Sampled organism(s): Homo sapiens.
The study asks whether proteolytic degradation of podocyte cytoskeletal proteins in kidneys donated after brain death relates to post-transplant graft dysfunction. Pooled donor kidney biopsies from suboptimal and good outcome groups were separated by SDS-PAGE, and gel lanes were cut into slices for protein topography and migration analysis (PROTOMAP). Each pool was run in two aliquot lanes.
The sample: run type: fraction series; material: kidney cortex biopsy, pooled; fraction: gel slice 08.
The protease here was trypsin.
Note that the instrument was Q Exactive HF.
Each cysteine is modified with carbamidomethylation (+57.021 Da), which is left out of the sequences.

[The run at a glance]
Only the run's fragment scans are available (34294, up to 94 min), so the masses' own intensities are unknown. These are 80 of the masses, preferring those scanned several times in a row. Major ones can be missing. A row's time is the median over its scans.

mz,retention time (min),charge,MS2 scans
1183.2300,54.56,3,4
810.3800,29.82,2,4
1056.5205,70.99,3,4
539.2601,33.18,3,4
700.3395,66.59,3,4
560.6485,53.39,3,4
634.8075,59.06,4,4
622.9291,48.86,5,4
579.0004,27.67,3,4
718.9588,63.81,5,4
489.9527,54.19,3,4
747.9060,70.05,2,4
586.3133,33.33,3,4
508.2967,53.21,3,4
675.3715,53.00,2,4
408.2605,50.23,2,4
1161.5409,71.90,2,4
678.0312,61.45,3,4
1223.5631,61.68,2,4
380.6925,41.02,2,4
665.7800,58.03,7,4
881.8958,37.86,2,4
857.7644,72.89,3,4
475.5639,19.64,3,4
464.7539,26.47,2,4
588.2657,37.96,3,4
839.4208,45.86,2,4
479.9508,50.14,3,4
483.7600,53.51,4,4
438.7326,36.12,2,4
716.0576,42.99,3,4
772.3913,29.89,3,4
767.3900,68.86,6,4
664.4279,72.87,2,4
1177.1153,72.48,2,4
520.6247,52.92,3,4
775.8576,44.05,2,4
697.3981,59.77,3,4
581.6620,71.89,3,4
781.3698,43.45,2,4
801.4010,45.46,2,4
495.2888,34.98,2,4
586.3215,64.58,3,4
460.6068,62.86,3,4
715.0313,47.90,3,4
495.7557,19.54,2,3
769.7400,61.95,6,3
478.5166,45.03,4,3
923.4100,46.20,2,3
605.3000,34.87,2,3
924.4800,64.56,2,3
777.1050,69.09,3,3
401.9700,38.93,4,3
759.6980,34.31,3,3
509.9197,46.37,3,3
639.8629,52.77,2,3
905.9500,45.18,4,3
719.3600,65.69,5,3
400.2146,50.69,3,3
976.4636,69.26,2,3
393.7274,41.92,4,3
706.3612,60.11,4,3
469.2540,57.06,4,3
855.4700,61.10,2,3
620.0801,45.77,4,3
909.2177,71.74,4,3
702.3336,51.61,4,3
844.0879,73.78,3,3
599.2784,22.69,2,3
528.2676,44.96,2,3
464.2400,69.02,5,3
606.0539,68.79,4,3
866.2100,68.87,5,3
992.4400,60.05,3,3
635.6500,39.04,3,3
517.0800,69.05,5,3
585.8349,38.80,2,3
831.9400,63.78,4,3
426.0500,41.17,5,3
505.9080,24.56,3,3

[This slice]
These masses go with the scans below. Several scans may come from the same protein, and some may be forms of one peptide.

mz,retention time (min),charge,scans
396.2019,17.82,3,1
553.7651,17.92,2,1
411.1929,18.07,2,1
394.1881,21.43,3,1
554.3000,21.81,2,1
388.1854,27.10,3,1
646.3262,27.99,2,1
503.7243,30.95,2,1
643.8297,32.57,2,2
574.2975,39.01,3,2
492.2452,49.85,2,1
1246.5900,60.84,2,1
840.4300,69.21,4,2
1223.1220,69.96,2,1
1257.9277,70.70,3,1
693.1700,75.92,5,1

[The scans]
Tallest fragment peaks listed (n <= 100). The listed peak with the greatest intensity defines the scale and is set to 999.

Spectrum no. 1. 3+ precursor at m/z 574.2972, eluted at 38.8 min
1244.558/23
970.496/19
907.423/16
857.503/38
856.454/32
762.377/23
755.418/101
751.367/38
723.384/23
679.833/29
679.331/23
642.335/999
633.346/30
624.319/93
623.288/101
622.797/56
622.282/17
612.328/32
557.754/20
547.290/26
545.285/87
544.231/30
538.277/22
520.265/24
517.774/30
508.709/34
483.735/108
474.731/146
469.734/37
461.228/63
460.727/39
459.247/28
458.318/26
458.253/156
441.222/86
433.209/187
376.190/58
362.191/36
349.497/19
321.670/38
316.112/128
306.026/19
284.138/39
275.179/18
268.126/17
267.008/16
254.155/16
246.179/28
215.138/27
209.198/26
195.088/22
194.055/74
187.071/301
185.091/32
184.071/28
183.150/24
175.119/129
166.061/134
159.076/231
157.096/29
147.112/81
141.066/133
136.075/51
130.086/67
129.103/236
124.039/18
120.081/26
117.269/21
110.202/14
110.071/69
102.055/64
Suggested sequence: GEELKGHNTLPSPWR
Confidence: 0.99
Protein: Glutamine--tRNA ligase (QARS1, P47897)
Matched peaks:
mz,ion
175.119,y(1)
458.253,y(3)
545.285,y(4)
642.335,y(5)
321.670,y(5) 2+
755.418,y(6)
856.454,y(7)
970.496,y(8)
187.071,b(2)
316.112,b(3)
751.367,b(7)
376.190,b(7) 2+
433.209,b(8) 2+
483.735,b(9) 2+
441.222,y(3)-NH3
624.319,y(5)-H2O
474.731,b(9)-H2O 2+
159.076,a(2)
157.096,int(PS-CO)
185.091,int(PS)
195.088,int(GH)
215.138,int(TL)
284.138,int(PW)
102.055,immonium E
110.071,immonium H

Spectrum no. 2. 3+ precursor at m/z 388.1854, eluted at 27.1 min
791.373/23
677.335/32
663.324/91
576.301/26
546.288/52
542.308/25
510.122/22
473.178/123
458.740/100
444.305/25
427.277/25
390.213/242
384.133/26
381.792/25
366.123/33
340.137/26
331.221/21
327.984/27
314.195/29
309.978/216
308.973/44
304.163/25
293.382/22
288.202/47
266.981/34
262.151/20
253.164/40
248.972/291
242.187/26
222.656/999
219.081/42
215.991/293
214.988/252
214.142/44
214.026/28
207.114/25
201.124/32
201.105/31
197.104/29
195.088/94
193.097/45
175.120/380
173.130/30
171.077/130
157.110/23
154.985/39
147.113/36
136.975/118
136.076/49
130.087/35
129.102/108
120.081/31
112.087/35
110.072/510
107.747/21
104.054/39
Suggested sequence: DMHGYDIRR
Confidence: 0.98
Protein: Sarcosine dehydrogenase, mitochondrial (SARDH, Q9UL12)
Matched peaks:
mz,ion
175.120,y(1)
331.221,y(2)
444.305,y(3)
222.656,y(3) 2+
390.213,y(6) 2+
458.740,y(7) 2+
384.133,b(3)
157.110,y(1)-H2O
314.195,y(2)-NH3
427.277,y(3)-NH3
214.142,y(3)-NH3 2+
542.308,y(4)-NH3
366.123,b(3)-H2O
219.081,a(2)
195.088,int(HG)
473.178,int(HGYD)
104.054,immonium M
110.072,immonium H
112.087,immonium R-NH3
136.076,immonium Y

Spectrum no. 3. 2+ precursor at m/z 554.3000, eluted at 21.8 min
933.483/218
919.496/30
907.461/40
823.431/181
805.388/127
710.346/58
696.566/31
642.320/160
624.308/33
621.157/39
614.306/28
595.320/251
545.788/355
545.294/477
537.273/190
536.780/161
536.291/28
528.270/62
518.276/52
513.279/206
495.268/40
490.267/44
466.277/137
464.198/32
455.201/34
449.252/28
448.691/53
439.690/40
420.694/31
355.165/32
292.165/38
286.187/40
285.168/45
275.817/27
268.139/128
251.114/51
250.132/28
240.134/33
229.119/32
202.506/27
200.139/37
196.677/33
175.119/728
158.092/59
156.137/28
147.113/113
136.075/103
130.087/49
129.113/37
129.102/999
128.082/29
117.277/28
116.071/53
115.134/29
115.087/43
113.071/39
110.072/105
Suggested sequence: QRLDEYKR
Confidence: 0.99
Protein: Sarcosine dehydrogenase, mitochondrial (SARDH, Q9UL12)
Matched peaks:
mz,ion
175.119,y(1)
466.277,y(3)
595.320,y(4)
710.346,y(5)
823.431,y(6)
490.267,y(7) 2+
285.168,b(2)
513.279,b(4)
642.320,b(5)
805.388,b(6)
933.483,b(7)
158.092,y(1)-NH3
286.187,y(2)-NH3
449.252,y(3)-NH3
268.139,b(2)-NH3
495.268,b(4)-H2O
624.308,b(5)-H2O
545.294,precursor-H2O 2+
545.788,precursor-NH3 2+
229.119,int(LD)
292.165,int(YK)
129.113,immonium R
136.075,immonium Y

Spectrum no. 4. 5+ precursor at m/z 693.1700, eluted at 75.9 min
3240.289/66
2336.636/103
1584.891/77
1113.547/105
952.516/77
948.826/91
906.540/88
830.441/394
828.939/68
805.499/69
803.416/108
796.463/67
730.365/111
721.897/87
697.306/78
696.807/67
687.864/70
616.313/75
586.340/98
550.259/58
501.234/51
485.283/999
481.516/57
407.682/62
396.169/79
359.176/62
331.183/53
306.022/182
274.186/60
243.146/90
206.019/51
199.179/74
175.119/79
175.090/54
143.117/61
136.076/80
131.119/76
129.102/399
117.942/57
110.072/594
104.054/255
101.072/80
Suggested sequence: MAGVKVPLVAMHHAYVVTERIEGIQNMPNVR selected as M+2
Confidence: 0.90
Protein: Sarcosine dehydrogenase, mitochondrial (SARDH, Q9UL12)
Matched peaks:
mz,ion
175.119,y(1)
274.186,y(2)
485.283,y(4)
243.146,y(4) 2+
616.313,y(5)
730.365,y(6)
828.939,y(14) 2+
359.176,b(4)
586.340,b(6)
796.463,b(8)
721.897,b(14) 2+
803.416,b(15) 2+
830.441,b(23) 3+
948.826,b(26) 3+
175.090,a(2)
101.072,immonium Q
104.054,immonium M
110.072,immonium H
136.076,immonium Y

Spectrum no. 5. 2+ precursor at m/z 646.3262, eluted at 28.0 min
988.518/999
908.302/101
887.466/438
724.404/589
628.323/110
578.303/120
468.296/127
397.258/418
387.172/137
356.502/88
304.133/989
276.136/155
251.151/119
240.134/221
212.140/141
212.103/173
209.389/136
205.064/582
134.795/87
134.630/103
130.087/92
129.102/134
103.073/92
Suggested sequence: M(+15.99)GVTYGAQAHLK
Confidence: 0.99
Protein: Sarcosine dehydrogenase, mitochondrial (SARDH, Q9UL12)
Matched peaks:
mz,ion
397.258,y(3)
468.296,y(4)
724.404,y(7)
887.466,y(8)
988.518,y(9)
205.064,b(2)
304.133,b(3)
129.102,y(1)-H2O
130.087,y(1)-NH3
240.134,b(3)-CH4SO
387.172,b(4)-H2O
276.136,a(3)
251.151,int(HL)

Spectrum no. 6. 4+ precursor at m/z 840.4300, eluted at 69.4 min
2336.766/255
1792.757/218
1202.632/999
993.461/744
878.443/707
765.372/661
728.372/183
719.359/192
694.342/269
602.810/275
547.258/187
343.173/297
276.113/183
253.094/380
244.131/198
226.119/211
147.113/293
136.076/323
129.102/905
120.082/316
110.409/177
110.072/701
Suggested sequence: RADFGFAIDKTIAYGYIHDPSGGPVSLDFVK selected as M+2
Confidence: 0.90
Protein: Sarcosine dehydrogenase, mitochondrial (SARDH, Q9UL12)
Matched peaks:
mz,ion
147.113,y(1)
1202.632,y(12)
343.173,b(3)
547.258,b(5)
694.342,b(6)
765.372,b(7)
878.443,b(8)
993.461,b(9)
129.102,y(1)-H2O
719.359,y(14)-NH3 2+
602.810,b(11)-H2O 2+
253.094,int(HD)
110.072,immonium H
120.082,immonium F
136.076,immonium Y

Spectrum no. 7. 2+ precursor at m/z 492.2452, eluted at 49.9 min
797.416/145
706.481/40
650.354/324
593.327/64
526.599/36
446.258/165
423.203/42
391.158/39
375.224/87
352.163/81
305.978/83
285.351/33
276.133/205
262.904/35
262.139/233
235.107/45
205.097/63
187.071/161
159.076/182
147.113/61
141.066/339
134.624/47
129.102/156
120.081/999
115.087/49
Suggested sequence: ADFGFAIDK
Confidence: 0.99
Protein: Sarcosine dehydrogenase, mitochondrial (SARDH, Q9UL12)
Matched peaks:
mz,ion
147.113,y(1)
262.139,y(2)
375.224,y(3)
446.258,y(4)
593.327,y(5)
650.354,y(6)
797.416,y(7)
187.071,b(2)
391.158,b(4)
129.102,y(1)-H2O
159.076,a(2)
205.097,int(FG)
276.133,int(GFA)
352.163,int(FGF)
423.203,int(FGFA)
120.081,immonium F

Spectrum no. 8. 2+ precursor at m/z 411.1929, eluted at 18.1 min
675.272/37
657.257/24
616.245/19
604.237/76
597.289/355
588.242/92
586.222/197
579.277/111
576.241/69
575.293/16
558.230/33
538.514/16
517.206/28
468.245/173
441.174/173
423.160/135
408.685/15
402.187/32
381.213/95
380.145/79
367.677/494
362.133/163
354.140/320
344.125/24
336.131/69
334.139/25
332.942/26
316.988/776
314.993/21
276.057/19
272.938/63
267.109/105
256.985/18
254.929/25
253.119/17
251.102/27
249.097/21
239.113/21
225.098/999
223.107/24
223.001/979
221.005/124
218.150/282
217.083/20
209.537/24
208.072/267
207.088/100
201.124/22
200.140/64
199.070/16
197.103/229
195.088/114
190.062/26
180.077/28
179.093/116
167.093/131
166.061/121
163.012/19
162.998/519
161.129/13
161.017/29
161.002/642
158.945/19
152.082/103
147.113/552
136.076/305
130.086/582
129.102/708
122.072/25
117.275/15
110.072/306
Suggested sequence: SHESYAK
Confidence: 0.99
Protein: Sarcosine dehydrogenase, mitochondrial (SARDH, Q9UL12)
Matched peaks:
mz,ion
147.113,y(1)
218.150,y(2)
381.213,y(3)
468.245,y(4)
597.289,y(5)
367.677,y(6) 2+
225.098,b(2)
354.140,b(3)
441.174,b(4)
604.237,b(5)
675.272,b(6)
129.102,y(1)-H2O
130.086,y(1)-NH3
200.140,y(2)-H2O
201.124,y(2)-NH3
579.277,y(5)-H2O
207.088,b(2)-H2O
336.131,b(3)-H2O
423.160,b(4)-H2O
586.222,b(5)-H2O
657.257,b(6)-H2O
197.103,a(2)
576.241,a(5)
402.187,precursor-H2O 2+
199.070,int(ES-H2O)
217.083,int(ES)
223.107,int(SY-CO)
239.113,int(HE-CO)
249.097,int(HE-H2O)
251.102,int(SY)
267.109,int(HE)
362.133,int(ESY-H2O)
380.145,int(ESY)
517.206,int(HESY)
110.072,immonium H
136.076,immonium Y

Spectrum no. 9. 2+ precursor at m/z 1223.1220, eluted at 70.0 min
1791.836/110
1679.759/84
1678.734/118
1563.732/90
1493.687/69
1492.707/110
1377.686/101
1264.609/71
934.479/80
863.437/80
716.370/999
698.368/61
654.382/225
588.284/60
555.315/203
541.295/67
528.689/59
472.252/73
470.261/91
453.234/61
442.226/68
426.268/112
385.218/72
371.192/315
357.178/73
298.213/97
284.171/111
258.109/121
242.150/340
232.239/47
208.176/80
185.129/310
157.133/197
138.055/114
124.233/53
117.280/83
Suggested sequence: AILQEVLDADLSNEAFPFSTHK
Confidence: 0.99
Protein: Sarcosine dehydrogenase, mitochondrial (SARDH, Q9UL12)
Matched peaks:
mz,ion
284.171,y(2)
385.218,y(3)
472.252,y(4)
716.370,y(6)
863.437,y(7)
934.479,y(8)
1264.609,y(11)
1377.686,y(12)
1492.707,y(13)
1563.732,y(14)
1791.836,y(16)
185.129,b(2)
298.213,b(3)
426.268,b(4)
555.315,b(5)
654.382,b(6)
698.368,y(6)-H2O
157.133,a(2)
242.150,int(LQ)
258.109,int(QE)
357.178,int(QEV)
371.192,int(LQE)
470.261,int(LQEV)

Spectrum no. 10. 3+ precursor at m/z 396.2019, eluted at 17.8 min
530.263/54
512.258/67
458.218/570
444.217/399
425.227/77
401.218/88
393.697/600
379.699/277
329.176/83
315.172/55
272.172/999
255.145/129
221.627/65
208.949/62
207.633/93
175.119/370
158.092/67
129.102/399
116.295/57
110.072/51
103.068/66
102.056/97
Suggested sequence: RRESQEEPR
Confidence: 0.99
Protein: Epidermal growth factor receptor kinase substrate 8-like protein 2 (EPS8L2, Q9H6S3)
Matched peaks:
mz,ion
175.119,y(1)
272.172,y(2)
401.218,y(3)
530.263,y(4)
221.627,b(3) 2+
329.176,b(5) 2+
393.697,b(6) 2+
458.218,b(7) 2+
158.092,y(1)-NH3
255.145,y(2)-NH3
425.227,b(3)-NH3
512.258,b(4)-NH3
102.056,immonium E

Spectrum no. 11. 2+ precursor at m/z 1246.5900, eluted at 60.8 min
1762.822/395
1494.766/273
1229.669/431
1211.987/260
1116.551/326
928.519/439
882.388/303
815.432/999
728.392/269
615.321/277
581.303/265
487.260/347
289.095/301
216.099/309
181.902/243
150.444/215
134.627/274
Suggested sequence: SQCQLIDSSEDLGMISIQGPASR
Confidence: 0.90
Protein: Sarcosine dehydrogenase, mitochondrial (SARDH, Q9UL12)
Matched peaks:
mz,ion
487.260,y(5)
615.321,y(6)
728.392,y(7)
815.432,y(8)
928.519,y(9)
1229.669,y(12)
1762.822,y(17)
216.099,b(2)
289.095,int(QC)

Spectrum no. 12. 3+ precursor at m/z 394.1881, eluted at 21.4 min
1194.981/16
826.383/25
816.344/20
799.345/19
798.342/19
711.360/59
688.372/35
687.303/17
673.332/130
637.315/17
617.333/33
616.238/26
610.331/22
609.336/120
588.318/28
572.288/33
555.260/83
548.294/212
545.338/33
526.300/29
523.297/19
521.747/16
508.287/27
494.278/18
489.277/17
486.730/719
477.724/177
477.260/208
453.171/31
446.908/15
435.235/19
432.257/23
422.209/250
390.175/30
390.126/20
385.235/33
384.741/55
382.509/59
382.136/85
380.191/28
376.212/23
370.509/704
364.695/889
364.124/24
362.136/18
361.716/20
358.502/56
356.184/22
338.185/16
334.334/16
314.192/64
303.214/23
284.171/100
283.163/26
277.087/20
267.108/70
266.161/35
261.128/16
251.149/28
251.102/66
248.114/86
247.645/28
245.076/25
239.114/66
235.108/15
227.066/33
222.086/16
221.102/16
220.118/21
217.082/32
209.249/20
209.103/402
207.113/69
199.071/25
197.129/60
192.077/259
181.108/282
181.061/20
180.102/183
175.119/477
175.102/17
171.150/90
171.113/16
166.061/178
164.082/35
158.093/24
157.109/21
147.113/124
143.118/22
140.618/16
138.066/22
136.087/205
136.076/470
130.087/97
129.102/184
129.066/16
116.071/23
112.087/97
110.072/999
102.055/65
Suggested sequence: AHEDYAYRR
Confidence: 0.99
Protein: Sarcosine dehydrogenase, mitochondrial (SARDH, Q9UL12)
Matched peaks:
mz,ion
175.119,y(1)
494.278,y(3)
247.645,y(3) 2+
283.163,y(4) 2+
364.695,y(5) 2+
422.209,y(6) 2+
486.730,y(7) 2+
555.260,y(8) 2+
370.509,y(8) 3+
209.103,b(2)
453.171,b(4)
616.238,b(5)
157.109,y(1)-H2O
158.093,y(1)-NH3
314.192,y(2)-NH3
477.260,y(3)-NH3
548.294,y(4)-NH3
711.360,y(5)-NH3
356.184,y(5)-NH3 2+
826.383,y(6)-NH3
477.724,y(7)-H2O 2+
181.108,a(2)
207.113,int(YA-CO)
217.082,int(ED-CO)
227.066,int(ED-H2O)
235.108,int(YA)
239.114,int(HE-CO)
245.076,int(ED)
267.108,int(HE)
364.124,int(HED-H2O)
382.136,int(HED)
102.055,immonium E
110.072,immonium H
112.087,immonium R-NH3
136.076,immonium Y

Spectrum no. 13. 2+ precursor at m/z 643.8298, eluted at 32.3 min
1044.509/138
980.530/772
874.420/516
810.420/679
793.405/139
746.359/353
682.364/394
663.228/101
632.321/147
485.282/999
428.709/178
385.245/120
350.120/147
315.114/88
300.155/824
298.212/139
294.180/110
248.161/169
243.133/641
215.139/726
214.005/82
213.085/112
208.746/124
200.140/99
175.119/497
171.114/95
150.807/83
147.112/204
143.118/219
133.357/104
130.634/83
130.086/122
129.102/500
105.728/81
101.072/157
Suggested sequence: IEGIQNM(+15.99)PNVR
Confidence: 0.99
Protein: Sarcosine dehydrogenase, mitochondrial (SARDH, Q9UL12)
Matched peaks:
mz,ion
175.119,y(1)
485.282,y(4)
632.321,y(5)
746.359,y(6)
874.420,y(7)
243.133,b(2)
300.155,b(3)
682.364,y(6)-CH4SO
810.420,y(7)-CH4SO
980.530,y(9)-CH4SO
215.139,a(2)
143.118,int(GI-CO)
171.114,int(GI)
101.072,immonium Q

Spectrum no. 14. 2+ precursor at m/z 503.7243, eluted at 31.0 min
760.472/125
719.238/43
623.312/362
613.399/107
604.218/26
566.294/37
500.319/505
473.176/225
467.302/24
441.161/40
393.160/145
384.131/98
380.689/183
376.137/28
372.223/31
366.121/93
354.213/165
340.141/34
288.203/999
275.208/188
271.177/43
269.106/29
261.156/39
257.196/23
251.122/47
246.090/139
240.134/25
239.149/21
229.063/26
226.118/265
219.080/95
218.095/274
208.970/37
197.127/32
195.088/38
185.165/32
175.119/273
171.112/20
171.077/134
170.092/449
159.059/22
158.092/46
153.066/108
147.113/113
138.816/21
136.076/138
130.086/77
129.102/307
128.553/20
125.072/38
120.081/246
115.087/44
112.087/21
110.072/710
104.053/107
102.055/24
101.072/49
Against scan 2, this peptide measures about 156.10 Da lighter. The peaks in common include that scan's b(3) and y(1). Moved by the same mass, divided by the ion's charge: that scan's y(3) to 288.203 (y(2) here), y(7) 2+ to 380.689 (y(6) 2+ here).
Suggested sequence: DMHGYDIR
Confidence: 0.99
Protein: Sarcosine dehydrogenase, mitochondrial (SARDH, Q9UL12)
Matched peaks:
mz,ion
175.119,y(1)
288.203,y(2)
566.294,y(4)
623.312,y(5)
380.689,y(6) 2+
384.131,b(3)
441.161,b(4)
604.218,b(5)
719.238,b(6)
158.092,y(1)-NH3
271.177,y(2)-NH3
229.063,b(2)-H2O
366.121,b(3)-H2O
219.080,a(2)
195.088,int(HG)
269.106,int(MH)
473.176,int(HGYD)
104.053,immonium M
110.072,immonium H
112.087,immonium R-NH3
136.076,immonium Y
Likely also present: NMFLPQKK (2+, m/z 503.28): y(1) 147.113, b(2) 246.090, y(2) 275.208, b(3) 393.160, y(4) 500.319, y(5) 613.399, y(6) 760.472

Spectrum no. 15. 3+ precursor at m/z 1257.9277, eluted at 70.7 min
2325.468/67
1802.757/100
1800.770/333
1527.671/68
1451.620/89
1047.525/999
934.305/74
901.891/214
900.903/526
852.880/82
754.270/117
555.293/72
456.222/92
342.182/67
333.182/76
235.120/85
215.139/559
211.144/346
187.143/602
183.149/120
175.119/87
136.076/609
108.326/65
Suggested sequence: TLYPLMNVDDLYGTLYVPHDGTMDPAGTCTTLAR
Confidence: 0.60
Could also be: something unlisted [0.40]
Protein: Sarcosine dehydrogenase, mitochondrial (SARDH, Q9UL12), if the peptide is right
Matched peaks:
mz,ion
175.119,y(1)
1800.770,y(17)
900.903,y(17) 2+
215.139,b(2)
1047.525,b(9)
187.143,a(2)
183.149,int(PL-CO)
211.144,int(PL)
235.120,int(PH)
342.182,int(PLM)
555.293,int(PLMNV)
136.076,immonium Y

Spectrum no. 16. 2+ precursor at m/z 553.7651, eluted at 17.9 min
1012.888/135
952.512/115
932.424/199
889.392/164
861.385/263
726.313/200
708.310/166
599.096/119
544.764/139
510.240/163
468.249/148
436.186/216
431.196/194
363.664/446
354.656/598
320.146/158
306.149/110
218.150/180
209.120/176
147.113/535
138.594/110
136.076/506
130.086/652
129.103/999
Compared with scan 8, this peptide measures about 285.14 Da heavier. Recurring here: scan 8's y(1), y(2) and y(4). Moved by the same mass: that scan's b(2) to 510.240 (b(4) here), b(4) to 726.313 (b(6) here), b(5) to 889.392 (b(7) here).
Suggested sequence: ERSHESYAK
Confidence: 0.98
Protein: Sarcosine dehydrogenase, mitochondrial (SARDH, Q9UL12)
Matched peaks:
mz,ion
147.113,y(1)
218.150,y(2)
468.249,y(4)
510.240,b(4)
320.146,b(5) 2+
726.313,b(6)
363.664,b(6) 2+
889.392,b(7)
129.103,y(1)-H2O
130.086,y(1)-NH3
708.310,b(6)-H2O
354.656,b(6)-H2O 2+
436.186,b(7)-H2O 2+
861.385,a(7)
544.764,precursor-H2O 2+
136.076,immonium Y

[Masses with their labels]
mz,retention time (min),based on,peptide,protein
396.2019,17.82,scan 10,RRESQEEPR,EPS8L2
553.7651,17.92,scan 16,ERSHESYAK,SARDH
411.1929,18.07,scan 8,SHESYAK,SARDH
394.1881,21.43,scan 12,AHEDYAYRR,SARDH
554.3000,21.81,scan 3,QRLDEYKR,SARDH
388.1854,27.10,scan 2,DMHGYDIRR,SARDH
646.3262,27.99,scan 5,M(+15.99)GVTYGAQAHLK,SARDH
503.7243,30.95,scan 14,DMHGYDIR,SARDH
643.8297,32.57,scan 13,IEGIQNM(+15.99)PNVR,SARDH
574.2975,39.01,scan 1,GEELKGHNTLPSPWR,QARS1
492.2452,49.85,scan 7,ADFGFAIDK,SARDH
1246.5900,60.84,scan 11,SQCQLIDSSEDLGMISIQGPASR,SARDH
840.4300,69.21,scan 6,RADFGFAIDKTIAYGYIHDPSGGPVSLDFVK selected as M+2,SARDH
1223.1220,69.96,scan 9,AILQEVLDADLSNEAFPFSTHK,SARDH
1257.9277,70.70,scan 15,TLYPLMNVDDLYGTLYVPHDGTMDPAGTCTTLAR (uncertain),"SARDH, if the peptide is right"
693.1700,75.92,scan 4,MAGVKVPLVAMHHAYVVTERIEGIQNMPNVR selected as M+2,SARDH

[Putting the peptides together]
- Scans 2, 3, 4, 5, 6, 7, 8, 9, 11, 12, 13, 14 and 16: 13 peptides of Sarcosine dehydrogenase, mitochondrial (SARDH, Q9UL12). These scans cover residues 160-167, 281-311, 436-444, 458-466, 532-540, 669-713, 854-884 and 893-904 of its 918 residues. Scan 15 may belong here too.